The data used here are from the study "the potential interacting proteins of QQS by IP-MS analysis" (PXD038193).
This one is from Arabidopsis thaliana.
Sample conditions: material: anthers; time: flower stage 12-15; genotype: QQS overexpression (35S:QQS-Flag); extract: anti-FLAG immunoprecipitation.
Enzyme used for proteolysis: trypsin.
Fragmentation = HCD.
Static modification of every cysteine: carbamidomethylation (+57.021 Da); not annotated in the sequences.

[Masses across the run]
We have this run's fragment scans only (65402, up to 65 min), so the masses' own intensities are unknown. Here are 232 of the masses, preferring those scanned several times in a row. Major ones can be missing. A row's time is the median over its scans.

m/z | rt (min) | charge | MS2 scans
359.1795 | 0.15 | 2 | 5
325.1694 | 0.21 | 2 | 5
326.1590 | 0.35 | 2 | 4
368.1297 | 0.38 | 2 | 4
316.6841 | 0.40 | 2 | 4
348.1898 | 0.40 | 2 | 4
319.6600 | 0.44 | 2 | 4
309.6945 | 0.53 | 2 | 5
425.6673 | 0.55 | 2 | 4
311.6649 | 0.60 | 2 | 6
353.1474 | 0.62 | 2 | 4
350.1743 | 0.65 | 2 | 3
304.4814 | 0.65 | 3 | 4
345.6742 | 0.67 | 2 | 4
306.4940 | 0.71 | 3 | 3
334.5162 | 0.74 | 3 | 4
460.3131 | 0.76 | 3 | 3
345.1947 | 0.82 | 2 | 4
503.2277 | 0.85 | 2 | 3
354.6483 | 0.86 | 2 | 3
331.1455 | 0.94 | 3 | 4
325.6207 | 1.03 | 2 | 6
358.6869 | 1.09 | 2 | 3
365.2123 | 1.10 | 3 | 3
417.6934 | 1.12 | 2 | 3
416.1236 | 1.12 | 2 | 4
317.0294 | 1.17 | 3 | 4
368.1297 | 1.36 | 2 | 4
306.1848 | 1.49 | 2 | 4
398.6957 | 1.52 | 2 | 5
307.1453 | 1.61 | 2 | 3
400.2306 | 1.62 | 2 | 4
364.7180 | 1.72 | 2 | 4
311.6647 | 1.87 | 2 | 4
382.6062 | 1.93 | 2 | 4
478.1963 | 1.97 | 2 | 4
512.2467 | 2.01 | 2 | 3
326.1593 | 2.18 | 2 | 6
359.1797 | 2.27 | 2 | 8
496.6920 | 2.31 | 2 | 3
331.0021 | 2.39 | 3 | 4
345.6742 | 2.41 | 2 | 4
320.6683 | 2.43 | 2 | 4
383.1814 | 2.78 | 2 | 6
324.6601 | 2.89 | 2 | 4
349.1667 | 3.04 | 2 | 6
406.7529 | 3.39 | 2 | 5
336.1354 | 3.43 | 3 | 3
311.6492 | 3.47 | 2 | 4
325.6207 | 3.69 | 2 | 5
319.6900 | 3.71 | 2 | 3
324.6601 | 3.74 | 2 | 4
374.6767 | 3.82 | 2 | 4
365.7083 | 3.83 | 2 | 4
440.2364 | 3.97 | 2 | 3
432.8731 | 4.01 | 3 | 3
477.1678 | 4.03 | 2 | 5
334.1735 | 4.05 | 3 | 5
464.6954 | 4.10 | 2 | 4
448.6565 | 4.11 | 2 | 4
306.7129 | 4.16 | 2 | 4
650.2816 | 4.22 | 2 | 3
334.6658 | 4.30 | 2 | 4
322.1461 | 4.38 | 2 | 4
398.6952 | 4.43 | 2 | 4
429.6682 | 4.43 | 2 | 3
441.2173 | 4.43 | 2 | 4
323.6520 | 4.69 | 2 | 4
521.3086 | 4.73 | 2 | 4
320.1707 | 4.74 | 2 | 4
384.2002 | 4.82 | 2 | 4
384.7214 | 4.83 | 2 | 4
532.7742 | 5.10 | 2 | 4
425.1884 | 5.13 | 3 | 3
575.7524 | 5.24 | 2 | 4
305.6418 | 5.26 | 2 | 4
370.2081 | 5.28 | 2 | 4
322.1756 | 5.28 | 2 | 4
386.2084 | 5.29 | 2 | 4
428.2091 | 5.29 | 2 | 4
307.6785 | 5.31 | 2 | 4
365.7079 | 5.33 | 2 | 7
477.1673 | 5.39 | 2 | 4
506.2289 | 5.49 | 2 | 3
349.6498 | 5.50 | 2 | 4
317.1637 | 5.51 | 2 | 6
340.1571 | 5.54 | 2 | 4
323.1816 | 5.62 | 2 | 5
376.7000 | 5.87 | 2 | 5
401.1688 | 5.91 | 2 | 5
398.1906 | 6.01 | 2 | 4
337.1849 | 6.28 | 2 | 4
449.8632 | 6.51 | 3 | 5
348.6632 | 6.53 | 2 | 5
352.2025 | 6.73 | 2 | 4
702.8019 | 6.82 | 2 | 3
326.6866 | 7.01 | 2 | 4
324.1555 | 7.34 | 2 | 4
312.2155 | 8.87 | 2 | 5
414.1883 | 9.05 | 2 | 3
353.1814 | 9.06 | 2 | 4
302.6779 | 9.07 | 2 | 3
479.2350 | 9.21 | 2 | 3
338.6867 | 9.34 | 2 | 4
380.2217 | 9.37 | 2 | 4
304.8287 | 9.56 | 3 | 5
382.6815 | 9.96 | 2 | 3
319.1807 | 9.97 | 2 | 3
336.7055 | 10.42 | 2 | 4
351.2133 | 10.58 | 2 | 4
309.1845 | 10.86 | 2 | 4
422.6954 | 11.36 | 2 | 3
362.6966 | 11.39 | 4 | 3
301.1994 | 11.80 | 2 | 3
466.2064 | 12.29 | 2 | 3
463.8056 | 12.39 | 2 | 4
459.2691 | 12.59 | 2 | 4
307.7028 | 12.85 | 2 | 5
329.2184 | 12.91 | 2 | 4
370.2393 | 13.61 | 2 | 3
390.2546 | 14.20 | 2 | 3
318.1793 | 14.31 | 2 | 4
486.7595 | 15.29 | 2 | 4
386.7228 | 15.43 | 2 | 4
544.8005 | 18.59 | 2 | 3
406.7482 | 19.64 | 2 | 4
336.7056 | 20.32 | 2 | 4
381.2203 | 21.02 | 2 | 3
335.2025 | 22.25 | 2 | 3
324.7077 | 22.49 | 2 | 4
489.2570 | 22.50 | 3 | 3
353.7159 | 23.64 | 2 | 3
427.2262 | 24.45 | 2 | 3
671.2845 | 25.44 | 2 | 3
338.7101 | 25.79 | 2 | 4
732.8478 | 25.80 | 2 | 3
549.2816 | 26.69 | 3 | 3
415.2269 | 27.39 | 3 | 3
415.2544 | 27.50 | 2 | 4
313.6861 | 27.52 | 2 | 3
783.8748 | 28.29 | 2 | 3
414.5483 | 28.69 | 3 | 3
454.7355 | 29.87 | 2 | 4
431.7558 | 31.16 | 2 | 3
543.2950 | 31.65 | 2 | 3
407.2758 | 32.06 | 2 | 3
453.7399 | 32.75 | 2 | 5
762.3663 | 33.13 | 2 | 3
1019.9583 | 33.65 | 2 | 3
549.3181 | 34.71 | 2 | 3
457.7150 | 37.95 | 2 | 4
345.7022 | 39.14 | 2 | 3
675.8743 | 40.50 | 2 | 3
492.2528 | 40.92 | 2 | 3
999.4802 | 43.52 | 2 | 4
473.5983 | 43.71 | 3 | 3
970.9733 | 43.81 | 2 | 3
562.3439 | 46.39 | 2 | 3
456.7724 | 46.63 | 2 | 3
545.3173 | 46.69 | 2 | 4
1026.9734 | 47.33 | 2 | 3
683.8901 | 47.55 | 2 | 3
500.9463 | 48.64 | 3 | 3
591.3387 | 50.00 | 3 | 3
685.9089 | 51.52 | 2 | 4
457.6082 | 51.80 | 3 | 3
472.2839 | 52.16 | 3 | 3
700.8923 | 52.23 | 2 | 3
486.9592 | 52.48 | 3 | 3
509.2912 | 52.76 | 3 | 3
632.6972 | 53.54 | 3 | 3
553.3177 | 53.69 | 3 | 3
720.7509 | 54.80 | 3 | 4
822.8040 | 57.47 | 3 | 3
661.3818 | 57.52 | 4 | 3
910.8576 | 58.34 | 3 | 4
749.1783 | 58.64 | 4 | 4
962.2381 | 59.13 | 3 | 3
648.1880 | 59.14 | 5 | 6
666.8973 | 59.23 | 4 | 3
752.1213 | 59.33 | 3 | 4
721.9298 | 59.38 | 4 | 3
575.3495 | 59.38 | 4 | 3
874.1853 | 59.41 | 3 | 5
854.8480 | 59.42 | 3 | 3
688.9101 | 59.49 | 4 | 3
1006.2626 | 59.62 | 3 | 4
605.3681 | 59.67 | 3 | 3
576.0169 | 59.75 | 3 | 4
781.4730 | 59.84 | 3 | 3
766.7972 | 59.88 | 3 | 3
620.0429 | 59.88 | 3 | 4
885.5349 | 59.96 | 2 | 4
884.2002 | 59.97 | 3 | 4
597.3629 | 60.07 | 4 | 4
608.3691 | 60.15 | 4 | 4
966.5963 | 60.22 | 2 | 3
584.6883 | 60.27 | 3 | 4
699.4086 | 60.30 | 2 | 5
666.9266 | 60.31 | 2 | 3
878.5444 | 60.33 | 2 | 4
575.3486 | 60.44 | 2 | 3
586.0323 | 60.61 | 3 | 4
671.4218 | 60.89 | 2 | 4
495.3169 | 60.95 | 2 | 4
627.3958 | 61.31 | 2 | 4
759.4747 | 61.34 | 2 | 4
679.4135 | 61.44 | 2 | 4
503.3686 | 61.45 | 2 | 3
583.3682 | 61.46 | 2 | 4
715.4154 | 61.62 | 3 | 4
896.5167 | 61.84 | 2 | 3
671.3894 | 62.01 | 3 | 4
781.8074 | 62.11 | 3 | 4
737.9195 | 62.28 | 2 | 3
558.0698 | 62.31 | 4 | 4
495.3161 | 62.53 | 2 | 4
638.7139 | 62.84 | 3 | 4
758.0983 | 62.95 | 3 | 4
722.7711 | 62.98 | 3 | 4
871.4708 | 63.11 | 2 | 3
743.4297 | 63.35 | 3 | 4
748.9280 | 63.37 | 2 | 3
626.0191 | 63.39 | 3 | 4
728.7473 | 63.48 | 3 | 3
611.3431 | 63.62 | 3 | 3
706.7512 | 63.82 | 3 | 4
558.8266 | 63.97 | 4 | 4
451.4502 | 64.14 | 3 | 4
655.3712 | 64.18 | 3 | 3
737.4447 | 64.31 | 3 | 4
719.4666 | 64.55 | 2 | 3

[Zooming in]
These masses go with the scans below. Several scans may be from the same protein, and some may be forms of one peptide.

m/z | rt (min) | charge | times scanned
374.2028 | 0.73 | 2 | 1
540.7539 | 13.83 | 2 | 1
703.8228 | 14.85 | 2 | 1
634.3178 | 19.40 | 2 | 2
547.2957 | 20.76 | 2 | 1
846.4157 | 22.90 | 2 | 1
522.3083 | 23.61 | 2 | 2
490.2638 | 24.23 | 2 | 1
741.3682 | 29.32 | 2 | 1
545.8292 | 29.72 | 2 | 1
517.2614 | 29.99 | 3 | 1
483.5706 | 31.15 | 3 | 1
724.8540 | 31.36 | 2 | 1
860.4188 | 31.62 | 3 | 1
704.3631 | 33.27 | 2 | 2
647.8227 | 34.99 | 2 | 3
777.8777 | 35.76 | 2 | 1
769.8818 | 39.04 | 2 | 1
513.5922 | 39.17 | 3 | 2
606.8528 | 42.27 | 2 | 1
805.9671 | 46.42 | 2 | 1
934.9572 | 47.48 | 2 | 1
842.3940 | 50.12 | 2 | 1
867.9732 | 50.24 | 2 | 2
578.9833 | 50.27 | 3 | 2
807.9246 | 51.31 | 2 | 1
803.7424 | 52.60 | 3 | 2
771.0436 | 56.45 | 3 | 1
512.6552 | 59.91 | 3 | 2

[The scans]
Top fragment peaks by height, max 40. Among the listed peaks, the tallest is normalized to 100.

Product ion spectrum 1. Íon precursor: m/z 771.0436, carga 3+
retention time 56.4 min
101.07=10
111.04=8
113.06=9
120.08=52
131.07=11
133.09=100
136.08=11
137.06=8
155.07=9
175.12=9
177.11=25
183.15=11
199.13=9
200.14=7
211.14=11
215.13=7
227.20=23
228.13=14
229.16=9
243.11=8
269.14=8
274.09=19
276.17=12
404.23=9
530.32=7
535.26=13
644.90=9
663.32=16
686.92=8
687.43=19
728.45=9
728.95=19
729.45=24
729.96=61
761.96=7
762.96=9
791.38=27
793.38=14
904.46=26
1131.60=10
Peptide: QSTADMTAFVQNLLQQMQTR
ID confidence: probable
Protein: Heat shock factor-binding protein (HSBP, Q8GW48)
Peak identities: 175.12: y1; 276.17: y2; 404.23: y3; 535.26: y4; 663.32: y5; 791.38: y6; 904.46: y7; 1131.60: y9; 101.07: a1; 120.08: F immonium

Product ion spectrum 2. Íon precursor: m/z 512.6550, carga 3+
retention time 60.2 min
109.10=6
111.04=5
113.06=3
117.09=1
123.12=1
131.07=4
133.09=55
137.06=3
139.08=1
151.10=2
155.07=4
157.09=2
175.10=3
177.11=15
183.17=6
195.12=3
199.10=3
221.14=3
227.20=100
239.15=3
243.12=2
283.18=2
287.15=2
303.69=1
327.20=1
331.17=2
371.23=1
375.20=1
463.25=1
Peptide: unassigned

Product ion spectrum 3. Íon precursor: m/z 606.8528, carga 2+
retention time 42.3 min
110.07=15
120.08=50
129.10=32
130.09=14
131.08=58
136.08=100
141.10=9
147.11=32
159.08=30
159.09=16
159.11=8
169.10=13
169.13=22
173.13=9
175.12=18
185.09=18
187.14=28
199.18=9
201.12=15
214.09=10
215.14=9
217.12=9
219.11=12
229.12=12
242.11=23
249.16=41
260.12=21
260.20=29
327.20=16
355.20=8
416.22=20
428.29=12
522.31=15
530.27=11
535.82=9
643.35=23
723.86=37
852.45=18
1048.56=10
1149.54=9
Peptide: AAPAEFVVPLAK
ID confidence: probable
Protein: Auxin response factor 7 (ARF7, P93022)
Peak identities: 147.11: y1; 428.29: y4; 535.82: y10 2+; 129.10: y1-H2O; 130.09: y1-NH3; 201.12: y2-NH3; 120.08: F immonium

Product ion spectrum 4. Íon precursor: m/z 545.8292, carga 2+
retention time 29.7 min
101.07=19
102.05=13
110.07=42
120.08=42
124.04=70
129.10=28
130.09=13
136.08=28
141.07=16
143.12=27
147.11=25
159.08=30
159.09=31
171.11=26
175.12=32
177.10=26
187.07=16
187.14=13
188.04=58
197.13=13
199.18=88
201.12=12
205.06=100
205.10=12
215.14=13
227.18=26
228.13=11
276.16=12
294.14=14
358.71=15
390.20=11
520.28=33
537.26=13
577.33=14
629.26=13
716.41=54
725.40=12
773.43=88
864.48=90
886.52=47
Peptide: IISSLTTSLR
ID confidence: possible
Protein: Tubulin alpha-5 chain (TUBA5, B9DHQ0), if the peptide is right
Peak identities: 175.12: y1; 577.33: y5; 864.48: y8; 227.18: b2; 716.41: b7; 199.18: a2

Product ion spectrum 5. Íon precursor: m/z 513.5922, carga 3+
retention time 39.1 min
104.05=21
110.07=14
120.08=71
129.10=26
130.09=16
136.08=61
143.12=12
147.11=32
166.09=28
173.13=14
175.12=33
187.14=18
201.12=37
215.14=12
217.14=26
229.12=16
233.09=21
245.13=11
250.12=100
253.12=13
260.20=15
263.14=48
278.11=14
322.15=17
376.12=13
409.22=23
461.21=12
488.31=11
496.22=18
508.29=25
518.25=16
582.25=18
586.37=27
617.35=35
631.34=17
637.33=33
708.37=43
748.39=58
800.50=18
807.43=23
Peptide: MISNNTAVAEVFSR
ID confidence: confident
Protein: Tubulin alpha-5 chain (TUBA5, B9DHQ0) (or a close relative)
Peak identities: 175.12: y1; 409.22: y3; 508.29: y4; 637.33: y5; 708.37: y6; 807.43: y7; 245.13: b2; 217.14: a2; 104.05: M immonium; 120.08: F immonium

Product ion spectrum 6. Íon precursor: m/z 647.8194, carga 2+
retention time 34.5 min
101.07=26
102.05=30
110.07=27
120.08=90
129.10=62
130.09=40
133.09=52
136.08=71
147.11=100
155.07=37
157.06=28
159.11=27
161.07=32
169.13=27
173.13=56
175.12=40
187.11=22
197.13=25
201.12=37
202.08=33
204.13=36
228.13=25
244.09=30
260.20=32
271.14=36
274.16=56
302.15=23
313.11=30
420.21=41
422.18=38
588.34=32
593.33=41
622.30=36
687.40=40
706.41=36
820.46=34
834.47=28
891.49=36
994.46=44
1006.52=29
Peptide: GGSSDANIDAFIK
ID confidence: confident
Protein: UDP-glycosyltransferase 87A1 (UGT87A1, O64732)
Peak identities: 147.11: y1; 260.20: y2; 593.33: y5; 706.41: y6; 820.46: y7; 891.49: y8; 1006.52: y9; 202.08: b3; 129.10: y1-H2O; 130.09: y1-NH3; 120.08: F immonium

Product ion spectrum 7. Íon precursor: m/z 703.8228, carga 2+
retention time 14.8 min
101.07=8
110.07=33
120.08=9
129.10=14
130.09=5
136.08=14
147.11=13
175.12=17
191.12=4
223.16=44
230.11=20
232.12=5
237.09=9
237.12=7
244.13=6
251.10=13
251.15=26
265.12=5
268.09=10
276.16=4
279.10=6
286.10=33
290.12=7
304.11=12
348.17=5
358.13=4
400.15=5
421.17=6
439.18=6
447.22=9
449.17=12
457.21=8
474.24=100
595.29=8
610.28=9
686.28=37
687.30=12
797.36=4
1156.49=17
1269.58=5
Peptide: HIDCASIYGNEK
ID confidence: confident
Protein: Aldo-keto reductase family 4 member C8 (AKR4C8, O80944)
Peak identities: 147.11: y1; 276.16: y2; 447.22: y4; 610.28: y5; 1156.49: y10; 1269.58: y11; 251.15: b2; 797.36: b7; 129.10: y1-H2O; 130.09: y1-NH3; 348.17: b3-H2O; 223.16: a2; 110.07: H immonium; 136.08: Y immonium

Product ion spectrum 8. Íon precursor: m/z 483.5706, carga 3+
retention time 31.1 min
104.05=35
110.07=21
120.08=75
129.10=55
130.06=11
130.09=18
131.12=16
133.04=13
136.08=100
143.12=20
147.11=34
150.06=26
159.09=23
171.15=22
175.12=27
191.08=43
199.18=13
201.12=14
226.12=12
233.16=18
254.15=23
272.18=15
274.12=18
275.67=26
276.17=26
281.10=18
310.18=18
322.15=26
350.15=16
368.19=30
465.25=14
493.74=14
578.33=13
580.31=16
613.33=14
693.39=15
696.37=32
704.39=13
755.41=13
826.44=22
Peptide: YWLCAATEHGIK
ID confidence: probable
Protein: Small ribosomal subunit protein RACK1z (RACK1A, O24456)
Peak identities: 147.11: y1; 755.41: y7; 826.44: y8; 493.74: y9 2+; 350.15: b2; 129.10: y1-H2O; 130.09: y1-NH3; 322.15: a2; 110.07: H immonium; 133.04: C(cam) immonium; 136.08: Y immonium; 159.09: W immonium

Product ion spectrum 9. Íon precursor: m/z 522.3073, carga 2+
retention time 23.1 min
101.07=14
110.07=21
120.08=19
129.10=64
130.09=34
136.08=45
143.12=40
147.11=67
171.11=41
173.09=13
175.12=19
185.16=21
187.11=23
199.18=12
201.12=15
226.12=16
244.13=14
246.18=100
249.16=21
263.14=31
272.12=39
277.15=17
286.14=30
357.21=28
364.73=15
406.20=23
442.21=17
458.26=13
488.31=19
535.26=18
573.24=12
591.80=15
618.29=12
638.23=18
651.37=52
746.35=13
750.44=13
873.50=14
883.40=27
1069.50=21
Peptide: KVDIQEALK
ID confidence: unlikely
Not ruled out: VATAIEQAIK - unlikely
Another sequence also explains some of the peaks.
Peak identities, taking the likeliest candidate: 147.11: y1; 458.26: y8 2+; 129.10: y1-H2O; 130.09: y1-NH3; 101.07: Q immonium

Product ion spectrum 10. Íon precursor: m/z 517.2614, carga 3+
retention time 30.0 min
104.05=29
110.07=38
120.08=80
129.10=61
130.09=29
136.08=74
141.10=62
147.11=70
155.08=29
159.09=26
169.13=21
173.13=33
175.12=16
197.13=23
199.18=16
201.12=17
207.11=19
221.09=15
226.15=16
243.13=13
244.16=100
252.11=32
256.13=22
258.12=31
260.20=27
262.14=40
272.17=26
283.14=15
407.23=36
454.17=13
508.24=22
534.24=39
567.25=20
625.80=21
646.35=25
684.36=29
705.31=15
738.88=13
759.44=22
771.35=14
Peptide: LWSNDHLPEDVPK
ID confidence: probable
Protein: Aldo-keto reductase family 4 member C8 (AKR4C8, O80944)
Peak identities: 147.11: y1; 244.16: y2; 684.36: y6; 625.80: y11 2+; 129.10: y1-H2O; 130.09: y1-NH3; 226.15: y2-H2O; 272.17: a2; 454.17: internal-SNDH; 110.07: H immonium; 159.09: W immonium

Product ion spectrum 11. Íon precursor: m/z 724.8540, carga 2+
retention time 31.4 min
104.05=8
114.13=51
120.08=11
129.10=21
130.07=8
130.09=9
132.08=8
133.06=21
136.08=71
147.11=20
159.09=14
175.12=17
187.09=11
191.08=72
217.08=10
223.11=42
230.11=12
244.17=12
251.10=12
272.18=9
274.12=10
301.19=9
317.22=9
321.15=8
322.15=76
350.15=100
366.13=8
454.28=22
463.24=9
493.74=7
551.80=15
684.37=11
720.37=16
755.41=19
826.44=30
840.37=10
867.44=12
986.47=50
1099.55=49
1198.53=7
Same neutral mass as scan 8, at another charge and at about the same time. The peaks in common include scan 8's b2, y1, y7, y8 and y9 2+.
Peptide: YWLCAATEHGIK
ID confidence: confident
Protein: Small ribosomal subunit protein RACK1z (RACK1A, O24456)
Peak identities: 147.11: y1; 317.22: y3; 454.28: y4; 684.37: y6; 755.41: y7; 826.44: y8; 986.47: y9; 493.74: y9 2+; 1099.55: y10; 350.15: b2; 463.24: b3; 129.10: y1-H2O; 130.09: y1-NH3; 322.15: a2; 274.12: internal-LC; 136.08: Y immonium; 159.09: W immonium

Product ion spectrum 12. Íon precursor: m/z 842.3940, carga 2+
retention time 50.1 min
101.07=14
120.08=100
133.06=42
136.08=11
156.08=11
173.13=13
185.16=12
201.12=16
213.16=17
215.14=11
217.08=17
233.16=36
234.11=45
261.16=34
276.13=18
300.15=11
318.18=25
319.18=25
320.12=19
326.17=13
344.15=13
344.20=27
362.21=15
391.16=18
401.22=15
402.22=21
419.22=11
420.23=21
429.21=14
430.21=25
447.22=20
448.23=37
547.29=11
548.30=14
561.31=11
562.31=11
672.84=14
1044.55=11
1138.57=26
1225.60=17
Peptide: FDGAINVDITEFQTN
ID confidence: likely
Protein: Tubulin alpha-5 chain (TUBA5, B9DHQ0) (or a close relative), if the peptide is right
Peak identities: 133.06: y1; 234.11: y2; 320.12: b3; 391.16: b4; 217.08: y2-NH3; 344.15: y3-H2O; 101.07: Q immonium; 120.08: F immonium

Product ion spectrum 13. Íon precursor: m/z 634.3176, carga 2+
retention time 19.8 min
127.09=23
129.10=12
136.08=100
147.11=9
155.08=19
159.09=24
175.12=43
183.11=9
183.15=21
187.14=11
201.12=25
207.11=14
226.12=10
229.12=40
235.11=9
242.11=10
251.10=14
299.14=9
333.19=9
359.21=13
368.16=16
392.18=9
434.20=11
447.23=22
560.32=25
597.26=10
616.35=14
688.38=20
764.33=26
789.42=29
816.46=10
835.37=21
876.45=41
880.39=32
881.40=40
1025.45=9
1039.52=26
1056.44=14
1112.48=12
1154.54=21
Peptide: IDYSTQLNASR
ID confidence: confident
Protein: V-type proton ATPase subunit E2 (VHA-E2, Q9C9Z8)
Peak identities: 175.12: y1; 333.19: y3; 447.23: y4; 560.32: y5; 688.38: y6; 789.42: y7; 876.45: y8; 1039.52: y9; 1154.54: y10; 229.12: b2; 392.18: b3; 201.12: a2; 251.10: internal-YS; 136.08: Y immonium
Probable co-eluting peptide: GPSGSPWYGSDR, charge 2, m/z 633.28; its peaks: 155.08: b2; 242.11: b3; 299.14: b4; 434.20: y4; 597.26: y5; 880.39: y7

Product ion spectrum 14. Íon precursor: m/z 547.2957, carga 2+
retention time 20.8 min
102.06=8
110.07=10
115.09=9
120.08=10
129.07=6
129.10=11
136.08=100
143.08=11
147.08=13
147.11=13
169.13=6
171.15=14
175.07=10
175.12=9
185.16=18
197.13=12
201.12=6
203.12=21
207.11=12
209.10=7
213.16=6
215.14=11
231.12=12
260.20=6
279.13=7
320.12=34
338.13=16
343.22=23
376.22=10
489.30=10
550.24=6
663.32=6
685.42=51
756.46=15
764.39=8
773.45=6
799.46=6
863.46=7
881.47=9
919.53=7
Peptide: SSYAPVISAAK
ID confidence: confident
Protein: Tubulin alpha-5 chain (TUBA5, B9DHQ0)
Peak identities: 147.11: y1; 376.22: y4; 489.30: y5; 685.42: y7; 343.22: y7 2+; 756.46: y8; 919.53: y9; 175.07: b2; 338.13: b3; 129.10: y1-H2O; 201.12: y2-NH3; 320.12: b3-H2O; 147.08: a2; 115.09: internal-AA-CO; 143.08: internal-AA; 169.13: internal-PV-CO; 185.16: internal-VI-CO; 197.13: internal-PV; 213.16: internal-VI; 136.08: Y immonium

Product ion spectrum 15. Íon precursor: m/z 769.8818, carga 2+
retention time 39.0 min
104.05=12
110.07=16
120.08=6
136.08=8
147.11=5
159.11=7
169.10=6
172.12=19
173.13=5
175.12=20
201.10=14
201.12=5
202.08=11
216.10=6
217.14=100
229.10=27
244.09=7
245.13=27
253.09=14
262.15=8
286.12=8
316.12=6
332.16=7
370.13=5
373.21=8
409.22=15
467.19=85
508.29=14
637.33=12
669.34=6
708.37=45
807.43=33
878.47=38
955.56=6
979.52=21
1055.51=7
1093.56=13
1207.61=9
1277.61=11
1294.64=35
The same neutral mass as scan 5, at another charge and at about the same time. Recurring here: that scan's b2, y1, y3, y4, y5, y6 and y7.
Peptide: MISNNTAVAEVFSR
ID confidence: confident
Protein: Tubulin alpha-5 chain (TUBA5, B9DHQ0) (or a close relative)
Peak identities: 175.12: y1; 262.15: y2; 409.22: y3; 508.29: y4; 637.33: y5; 708.37: y6; 807.43: y7; 878.47: y8; 979.52: y9; 1093.56: y10; 1207.61: y11; 1294.64: y12; 245.13: b2; 332.16: b3; 1277.61: b12; 217.14: a2; 173.13: internal-IS-CO; 201.12: internal-IS; 202.08: internal-SN; 216.10: internal-NT; 316.12: internal-SNN; 104.05: M immonium; 120.08: F immonium

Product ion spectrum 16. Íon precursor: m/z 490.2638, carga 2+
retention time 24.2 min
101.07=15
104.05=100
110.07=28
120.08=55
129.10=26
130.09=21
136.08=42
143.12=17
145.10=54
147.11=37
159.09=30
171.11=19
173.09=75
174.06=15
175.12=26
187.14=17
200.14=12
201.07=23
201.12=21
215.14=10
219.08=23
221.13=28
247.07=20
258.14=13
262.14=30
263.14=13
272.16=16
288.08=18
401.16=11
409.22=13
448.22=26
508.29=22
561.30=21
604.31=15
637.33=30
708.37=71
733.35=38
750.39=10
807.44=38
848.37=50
Relative to scan 15, this peptide measures about 559.24 Da lighter. The peaks in common include that scan's y1, y3, y4, y5, y6 and y7.
Peptide: TAVAEVFSR
ID confidence: confident
Protein: Tubulin alpha-5 chain (TUBA5, B9DHQ0) (or a close relative)
Peak identities: 175.12: y1; 409.22: y3; 508.29: y4; 637.33: y5; 708.37: y6; 807.44: y7; 173.09: b2; 272.16: b3; 145.10: a2; 120.08: F immonium

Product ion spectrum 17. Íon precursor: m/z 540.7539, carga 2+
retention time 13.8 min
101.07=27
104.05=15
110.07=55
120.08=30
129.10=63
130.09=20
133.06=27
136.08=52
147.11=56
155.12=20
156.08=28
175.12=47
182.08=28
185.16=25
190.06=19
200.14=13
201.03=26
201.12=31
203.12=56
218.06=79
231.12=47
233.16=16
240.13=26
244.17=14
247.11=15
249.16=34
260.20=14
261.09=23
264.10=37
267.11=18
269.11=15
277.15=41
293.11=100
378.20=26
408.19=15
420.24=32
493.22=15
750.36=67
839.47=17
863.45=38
Peptide: GCLGSLDSSGK
ID confidence: confident
Protein: UDP-glucuronate 4-epimerase 1 (GAE1, Q9M0B6)
Peak identities: 147.11: y1; 378.20: y4; 493.22: y5; 750.36: y8; 863.45: y9; 218.06: b2; 129.10: y1-H2O; 130.09: y1-NH3; 190.06: a2

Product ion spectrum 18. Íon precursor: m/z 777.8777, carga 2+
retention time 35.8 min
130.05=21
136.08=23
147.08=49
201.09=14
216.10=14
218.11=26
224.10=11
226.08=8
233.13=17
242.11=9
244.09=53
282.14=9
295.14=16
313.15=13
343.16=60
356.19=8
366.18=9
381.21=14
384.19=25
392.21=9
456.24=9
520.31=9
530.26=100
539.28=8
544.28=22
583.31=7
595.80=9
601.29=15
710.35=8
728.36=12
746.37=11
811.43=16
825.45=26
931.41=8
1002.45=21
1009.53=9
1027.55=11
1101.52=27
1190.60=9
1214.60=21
Peptide: M(+15.99)ISNNTAVAEVFSR
ID confidence: possible
Protein: Tubulin alpha-5 chain (TUBA5, B9DHQ0) (or a close relative), if the peptide is right
Peak identities: 1190.60: y11-NH3; 595.80: y11-NH3 2+; 233.13: a2

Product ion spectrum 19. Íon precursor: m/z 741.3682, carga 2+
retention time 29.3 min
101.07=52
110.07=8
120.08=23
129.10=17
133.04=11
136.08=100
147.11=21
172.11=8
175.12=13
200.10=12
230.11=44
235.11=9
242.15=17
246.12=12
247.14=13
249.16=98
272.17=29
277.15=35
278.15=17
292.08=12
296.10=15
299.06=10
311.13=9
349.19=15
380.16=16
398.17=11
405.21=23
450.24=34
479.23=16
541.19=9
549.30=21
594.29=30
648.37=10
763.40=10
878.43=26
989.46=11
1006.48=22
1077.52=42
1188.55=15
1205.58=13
Peptide: YLQAQDDVVTAMK
ID confidence: confident
Protein: V-type proton ATPase subunit E2 (VHA-E2, Q9C9Z8)
Peak identities: 147.11: y1; 278.15: y2; 349.19: y3; 450.24: y4; 549.30: y5; 648.37: y6; 763.40: y7; 878.43: y8; 1006.48: y9; 1077.52: y10; 1205.58: y11; 277.15: b2; 405.21: b3; 129.10: y1-H2O; 989.46: y9-NH3; 1188.55: y11-NH3; 594.29: y11-H2O 2+; 249.16: a2; 172.11: internal-QA-CO; 200.10: internal-QA; 242.15: internal-LQ; 101.07: Q immonium; 136.08: Y immonium

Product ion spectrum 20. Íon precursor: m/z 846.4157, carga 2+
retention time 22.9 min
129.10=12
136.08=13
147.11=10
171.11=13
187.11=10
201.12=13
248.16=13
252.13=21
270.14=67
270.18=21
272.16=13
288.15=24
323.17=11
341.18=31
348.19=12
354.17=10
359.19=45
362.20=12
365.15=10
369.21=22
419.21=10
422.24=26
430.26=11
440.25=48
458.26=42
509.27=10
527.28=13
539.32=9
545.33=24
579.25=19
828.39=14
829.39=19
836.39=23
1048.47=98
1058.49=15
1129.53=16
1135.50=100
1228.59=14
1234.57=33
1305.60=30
Peptide: VSTVAVSPDGSLCASGGK
ID confidence: confident
Protein: Small ribosomal subunit protein RACK1z (RACK1A, O24456)
Peak identities: 147.11: y1; 348.19: y4; 579.25: y6; 836.39: y9; 1048.47: y11; 1135.50: y12; 1234.57: y13; 1305.60: y14; 187.11: b2; 288.15: b3; 458.26: b5; 129.10: y1-H2O; 369.21: b4-H2O; 440.25: b5-H2O; 539.32: b6-H2O; 430.26: a5; 171.11: internal-VA; 201.12: internal-TV; 272.16: internal-TVA; 359.19: internal-STVA

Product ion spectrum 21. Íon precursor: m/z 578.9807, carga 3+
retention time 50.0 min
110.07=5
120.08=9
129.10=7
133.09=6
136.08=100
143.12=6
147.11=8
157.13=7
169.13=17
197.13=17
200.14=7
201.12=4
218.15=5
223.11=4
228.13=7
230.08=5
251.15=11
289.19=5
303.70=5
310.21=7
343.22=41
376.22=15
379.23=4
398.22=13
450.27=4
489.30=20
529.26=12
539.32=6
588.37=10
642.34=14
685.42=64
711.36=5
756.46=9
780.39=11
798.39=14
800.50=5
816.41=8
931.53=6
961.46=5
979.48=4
Compared with scan 14, the neutral mass is about 641.34 Da heavier. Shared peaks include that scan's y1, y4, y5, y7, y7 2+ and y8. Moved by the same mass: scan 14's b2 to 816.41 (b7 here).
Peptide: IHFMLSSYAPVISAAK
ID confidence: confident
Protein: Tubulin alpha-5 chain (TUBA5, B9DHQ0)
Peak identities: 147.11: y1; 218.15: y2; 289.19: y3; 376.22: y4; 489.30: y5; 588.37: y6; 685.42: y7; 343.22: y7 2+; 756.46: y8; 251.15: b2; 398.22: b3; 529.26: b4; 642.34: b5; 816.41: b7; 129.10: y1-H2O; 200.14: y2-H2O; 201.12: y2-NH3; 711.36: b6-H2O; 798.39: b7-H2O; 961.46: b8-H2O; 169.13: internal-PV-CO; 197.13: internal-PV; 310.21: internal-PVI; 539.32: internal-PVISAA; 110.07: H immonium; 120.08: F immonium; 136.08: Y immonium

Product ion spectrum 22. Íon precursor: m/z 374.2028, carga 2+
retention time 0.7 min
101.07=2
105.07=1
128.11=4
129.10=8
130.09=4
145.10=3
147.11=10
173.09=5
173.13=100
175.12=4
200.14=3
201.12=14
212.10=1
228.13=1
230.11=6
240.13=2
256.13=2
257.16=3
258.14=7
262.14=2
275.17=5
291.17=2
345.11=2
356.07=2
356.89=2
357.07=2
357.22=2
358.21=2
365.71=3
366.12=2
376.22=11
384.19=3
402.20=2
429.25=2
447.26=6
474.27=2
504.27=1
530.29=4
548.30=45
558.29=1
Peptide: KDGSNVK
ID confidence: possible
Protein: Ubinuclein-1 (UBN1, Q8RX78), if the peptide is right
Peak identities: 147.11: y1; 447.26: y4; 504.27: y5; 129.10: y1-H2O; 130.09: y1-NH3; 429.25: y4-H2O

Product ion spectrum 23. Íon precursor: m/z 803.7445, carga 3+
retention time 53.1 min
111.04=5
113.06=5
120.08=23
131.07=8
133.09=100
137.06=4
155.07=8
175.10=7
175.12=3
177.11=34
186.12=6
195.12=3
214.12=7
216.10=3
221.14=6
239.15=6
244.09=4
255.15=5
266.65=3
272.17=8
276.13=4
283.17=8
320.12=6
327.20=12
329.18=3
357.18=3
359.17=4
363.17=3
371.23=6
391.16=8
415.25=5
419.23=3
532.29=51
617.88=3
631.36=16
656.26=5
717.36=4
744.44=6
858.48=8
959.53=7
Peptide: FDGAINVDITEFQTNLVPYPR
ID confidence: confident
Protein: Tubulin alpha-5 chain (TUBA5, B9DHQ0) (or a close relative)
Peak identities: 175.12: y1; 272.17: y2; 532.29: y4; 266.65: y4 2+; 631.36: y5; 744.44: y6; 858.48: y7; 959.53: y8; 320.12: b3; 391.16: b4; 717.36: b7; 255.15: y2-NH3; 363.17: a4; 244.09: internal-DGA; 327.20: internal-INV; 329.18: internal-TNL; 357.18: internal-DGAI; 120.08: F immonium

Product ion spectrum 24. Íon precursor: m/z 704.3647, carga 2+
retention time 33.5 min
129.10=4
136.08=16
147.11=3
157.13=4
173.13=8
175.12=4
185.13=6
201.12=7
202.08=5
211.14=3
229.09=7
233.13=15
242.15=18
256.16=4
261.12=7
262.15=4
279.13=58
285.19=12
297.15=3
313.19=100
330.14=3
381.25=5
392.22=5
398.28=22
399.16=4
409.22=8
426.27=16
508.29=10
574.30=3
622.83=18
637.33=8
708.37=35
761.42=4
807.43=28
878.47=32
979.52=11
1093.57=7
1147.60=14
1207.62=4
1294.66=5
Against scan 15, this peptide measures about 131.03 Da lighter. The peaks in common include scan 15's y3, y4, y5, y6, y7, y8, y9 and y10. Shifted by that mass: that scan's b3 to 201.12 (b2 here).
Peptide: ISNNTAVAEVFSR
ID confidence: confident
Protein: Tubulin alpha-5 chain (TUBA5, B9DHQ0) (or a close relative)
Peak identities: 175.12: y1; 262.15: y2; 409.22: y3; 508.29: y4; 637.33: y5; 708.37: y6; 807.43: y7; 878.47: y8; 979.52: y9; 1093.57: y10; 201.12: b2; 297.15: b3-H2O; 173.13: a2; 242.15: internal-AVA; 330.14: internal-NNT

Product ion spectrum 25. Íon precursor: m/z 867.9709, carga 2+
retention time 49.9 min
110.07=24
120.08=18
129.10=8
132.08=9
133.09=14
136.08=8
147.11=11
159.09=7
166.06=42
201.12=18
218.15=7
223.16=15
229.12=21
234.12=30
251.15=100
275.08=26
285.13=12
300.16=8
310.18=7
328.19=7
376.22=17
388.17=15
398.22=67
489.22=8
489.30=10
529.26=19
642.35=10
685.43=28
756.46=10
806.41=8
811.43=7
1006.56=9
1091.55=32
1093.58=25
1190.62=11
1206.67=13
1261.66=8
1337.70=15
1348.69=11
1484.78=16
The same neutral mass as scan 21, at another charge and at about the same time. Shared peaks include that scan's b4, b5, y1, y2, y4, y5, y7 and y8.
Peptide: IHFMLSSYAPVISAAK
ID confidence: confident
Protein: Tubulin alpha-5 chain (TUBA5, B9DHQ0)
Peak identities: 147.11: y1; 218.15: y2; 376.22: y4; 489.30: y5; 685.43: y7; 756.46: y8; 1006.56: y10; 1093.58: y11; 1206.67: y12; 1337.70: y13; 1484.78: y14; 811.43: y15 2+; 251.15: b2; 398.22: b3; 529.26: b4; 642.35: b5; 129.10: y1-H2O; 201.12: y2-NH3; 223.16: a2; 285.13: internal-HF; 110.07: H immonium; 120.08: F immonium; 136.08: Y immonium

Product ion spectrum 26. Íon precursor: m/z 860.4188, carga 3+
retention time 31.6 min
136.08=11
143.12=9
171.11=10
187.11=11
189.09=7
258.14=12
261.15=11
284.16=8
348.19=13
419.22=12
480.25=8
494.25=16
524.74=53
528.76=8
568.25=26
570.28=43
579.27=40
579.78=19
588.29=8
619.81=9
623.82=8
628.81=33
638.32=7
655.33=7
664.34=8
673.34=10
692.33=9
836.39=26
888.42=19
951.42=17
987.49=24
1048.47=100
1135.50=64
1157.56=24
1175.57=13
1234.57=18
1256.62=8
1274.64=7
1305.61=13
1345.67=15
Compared with scan 20, the neutral mass is about 887.42 Da heavier. Recurring here: scan 20's y4, y9, y11, y12, y13 and y14. Shifted by that mass: scan 20's b3 to 1175.57 (b12 here), b5 to 1345.67 (b14 here).
Peptide: STLAGHTGYVSTVAVSPDGSLCASGGK
ID confidence: confident
Protein: Small ribosomal subunit protein RACK1z (RACK1A, O24456)
Peak identities: 261.15: y3; 348.19: y4; 419.22: y5; 692.33: y7; 836.39: y9; 951.42: y10; 1048.47: y11; 524.74: y11 2+; 1135.50: y12; 568.25: y12 2+; 1234.57: y13; 1305.61: y14; 189.09: b2; 888.42: b9; 987.49: b10; 494.25: b10 2+; 1175.57: b12; 588.29: b12 2+; 1274.64: b13; 1345.67: b14; 673.34: b14 2+; 187.11: y2-NH3; 284.16: b3-H2O; 528.76: b11-H2O 2+; 1157.56: b12-H2O; 1256.62: b13-H2O; 628.81: b13-H2O 2+; 664.34: b14-H2O 2+; 143.12: internal-VA-CO; 171.11: internal-VA; 258.14: internal-AVS; 136.08: Y immonium

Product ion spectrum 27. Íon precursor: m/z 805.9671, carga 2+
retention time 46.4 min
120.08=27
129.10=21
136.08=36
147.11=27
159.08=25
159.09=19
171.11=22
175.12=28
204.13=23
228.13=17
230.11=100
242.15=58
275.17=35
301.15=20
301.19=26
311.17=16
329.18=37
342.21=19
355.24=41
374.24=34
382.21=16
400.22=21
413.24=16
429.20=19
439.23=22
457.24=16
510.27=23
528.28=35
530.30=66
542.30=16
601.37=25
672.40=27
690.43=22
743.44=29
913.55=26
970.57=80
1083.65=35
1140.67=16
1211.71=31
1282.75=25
Peptide: SAAVAGALGGLAAGAVVAGK
ID confidence: confident
Protein: Mitochondrial import inner membrane translocase subunit TIM23-2 (TIM23-2, Q38820)
Peak identities: 147.11: y1; 204.13: y2; 275.17: y3; 374.24: y4; 601.37: y7; 672.40: y8; 743.44: y9; 913.55: y11; 970.57: y12; 1083.65: y13; 1211.71: y15; 1282.75: y16; 159.08: b2; 230.11: b3; 329.18: b4; 400.22: b5; 457.24: b6; 528.28: b7; 129.10: y1-H2O; 311.17: b4-H2O; 382.21: b5-H2O; 439.23: b6-H2O; 510.27: b7-H2O; 301.19: a4; 171.11: internal-AV; 228.13: internal-VAG; 242.15: internal-AAV

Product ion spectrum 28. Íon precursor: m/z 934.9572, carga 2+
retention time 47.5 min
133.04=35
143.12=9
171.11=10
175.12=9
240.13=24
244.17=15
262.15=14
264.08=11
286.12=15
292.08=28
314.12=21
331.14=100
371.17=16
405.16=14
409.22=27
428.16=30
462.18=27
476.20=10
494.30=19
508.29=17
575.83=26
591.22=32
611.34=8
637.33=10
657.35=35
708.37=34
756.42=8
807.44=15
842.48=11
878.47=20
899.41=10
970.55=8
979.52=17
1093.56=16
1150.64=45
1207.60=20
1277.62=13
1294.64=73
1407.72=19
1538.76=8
Relative to scan 5, the neutral mass is about 330.15 Da heavier. The peaks in common include that scan's y1, y3, y4, y5, y6 and y7.
Peptide: AVCMISNNTAVAEVFSR
ID confidence: confident
Protein: Tubulin alpha-5 chain (TUBA5, B9DHQ0) (or a close relative)
Peak identities: 175.12: y1; 262.15: y2; 409.22: y3; 508.29: y4; 637.33: y5; 708.37: y6; 807.44: y7; 878.47: y8; 979.52: y9; 1093.56: y10; 1207.60: y11; 1294.64: y12; 1407.72: y13; 1538.76: y14; 171.11: b2; 331.14: b3; 462.18: b4; 1277.62: y12-NH3; 143.12: a2; 264.08: internal-CM-CO; 292.08: internal-CM; 405.16: internal-CMI; 133.04: C(cam) immonium

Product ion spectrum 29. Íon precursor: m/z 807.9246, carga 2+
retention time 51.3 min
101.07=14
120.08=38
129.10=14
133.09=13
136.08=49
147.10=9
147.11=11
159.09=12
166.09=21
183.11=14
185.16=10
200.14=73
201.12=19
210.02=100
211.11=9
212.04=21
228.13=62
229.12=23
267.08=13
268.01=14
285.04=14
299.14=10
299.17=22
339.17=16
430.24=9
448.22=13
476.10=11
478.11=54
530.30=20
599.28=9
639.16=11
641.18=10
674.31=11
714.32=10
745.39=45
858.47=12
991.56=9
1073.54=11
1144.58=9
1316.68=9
Peptide: NLASEELLPSLWDK
ID confidence: probable
Protein: Exocyst complex component SEC3A (SEC3A, Q9SX85) (or a close relative)
Peak identities: 147.11: y1; 448.22: y3; 745.39: y6; 858.47: y7; 1316.68: y11; 228.13: b2; 299.17: b3; 129.10: y1-H2O; 211.11: b2-NH3; 200.14: a2; 599.28: internal-PSLWD; 159.09: W immonium

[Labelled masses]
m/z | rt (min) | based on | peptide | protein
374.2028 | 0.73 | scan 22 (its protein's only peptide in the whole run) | KDGSNVK (uncertain) | UBN1, if the peptide is right (rests on one peptide)
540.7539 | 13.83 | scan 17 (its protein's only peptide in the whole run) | GCLGSLDSSGK | GAE1 (rests on one peptide)
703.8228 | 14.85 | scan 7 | HIDCASIYGNEK | AKR4C8
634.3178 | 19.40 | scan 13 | IDYSTQLNASR | VHA-E2
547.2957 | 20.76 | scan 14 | SSYAPVISAAK | TUBA5
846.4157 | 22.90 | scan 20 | VSTVAVSPDGSLCASGGK | RACK1A
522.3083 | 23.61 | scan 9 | KVDIQEALK (only a guess) | -
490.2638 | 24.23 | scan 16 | TAVAEVFSR | TUBA5 (or a close relative)
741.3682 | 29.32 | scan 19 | YLQAQDDVVTAMK | VHA-E2
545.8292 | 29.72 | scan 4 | IISSLTTSLR (only a guess) | TUBA5, if the peptide is right
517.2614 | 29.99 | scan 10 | LWSNDHLPEDVPK | AKR4C8
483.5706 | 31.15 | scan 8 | YWLCAATEHGIK | RACK1A
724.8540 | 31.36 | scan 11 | YWLCAATEHGIK | RACK1A
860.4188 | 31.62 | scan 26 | STLAGHTGYVSTVAVSPDGSLCASGGK | RACK1A
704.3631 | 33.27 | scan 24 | ISNNTAVAEVFSR | TUBA5 (or a close relative)
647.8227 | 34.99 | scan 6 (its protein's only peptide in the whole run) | GGSSDANIDAFIK | UGT87A1 (rests on one peptide)
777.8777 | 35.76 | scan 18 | M(+15.99)ISNNTAVAEVFSR (uncertain) | TUBA5 (or a close relative), if the peptide is right
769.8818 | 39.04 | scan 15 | MISNNTAVAEVFSR | TUBA5 (or a close relative)
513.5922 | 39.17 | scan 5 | MISNNTAVAEVFSR | TUBA5 (or a close relative)
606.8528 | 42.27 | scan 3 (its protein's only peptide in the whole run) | AAPAEFVVPLAK | ARF7 (rests on one peptide)
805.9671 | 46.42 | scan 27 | SAAVAGALGGLAAGAVVAGK | TIM23-2
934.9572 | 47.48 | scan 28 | AVCMISNNTAVAEVFSR | TUBA5 (or a close relative)
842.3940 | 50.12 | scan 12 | FDGAINVDITEFQTN (uncertain) | TUBA5 (or a close relative), if the peptide is right
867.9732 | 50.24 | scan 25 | IHFMLSSYAPVISAAK | TUBA5
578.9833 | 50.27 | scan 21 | IHFMLSSYAPVISAAK | TUBA5
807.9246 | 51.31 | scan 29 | NLASEELLPSLWDK | SEC3A (or a close relative)
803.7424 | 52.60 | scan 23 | FDGAINVDITEFQTNLVPYPR | TUBA5 (or a close relative)
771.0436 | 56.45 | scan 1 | QSTADMTAFVQNLLQQMQTR | HSBP
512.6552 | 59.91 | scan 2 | likely a PEG-type polymer or detergent, in a series 44.026 Da apart in neutral mass | -

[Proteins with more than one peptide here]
- Scans 5, 14, 15, 16, 21, 23, 24, 25 and 28: 7 peptides of Tubulin alpha-5 chain (TUBA5, B9DHQ0). These scans cover residues 244-280 and 374-390 of its 450 residues. 5 of the peptides could also come from a close relative. Scans 4, 12 and 18 may belong here too.
- Scans 7 and 10: 2 peptides of Aldo-keto reductase family 4 member C8 (AKR4C8, O80944). These scans cover residues 41-52 and 78-90 of its 311 residues.
- Scans 8, 11, 20 and 26: 3 peptides of Small ribosomal subunit protein RACK1z (RACK1A, O24456). These scans cover residues 188-214 and 248-259 of its 327 residues.
- Scans 13 and 19: 2 peptides of V-type proton ATPase subunit E2 (VHA-E2, Q9C9Z8). These scans cover residues 68-78 and 81-93 of its 235 residues.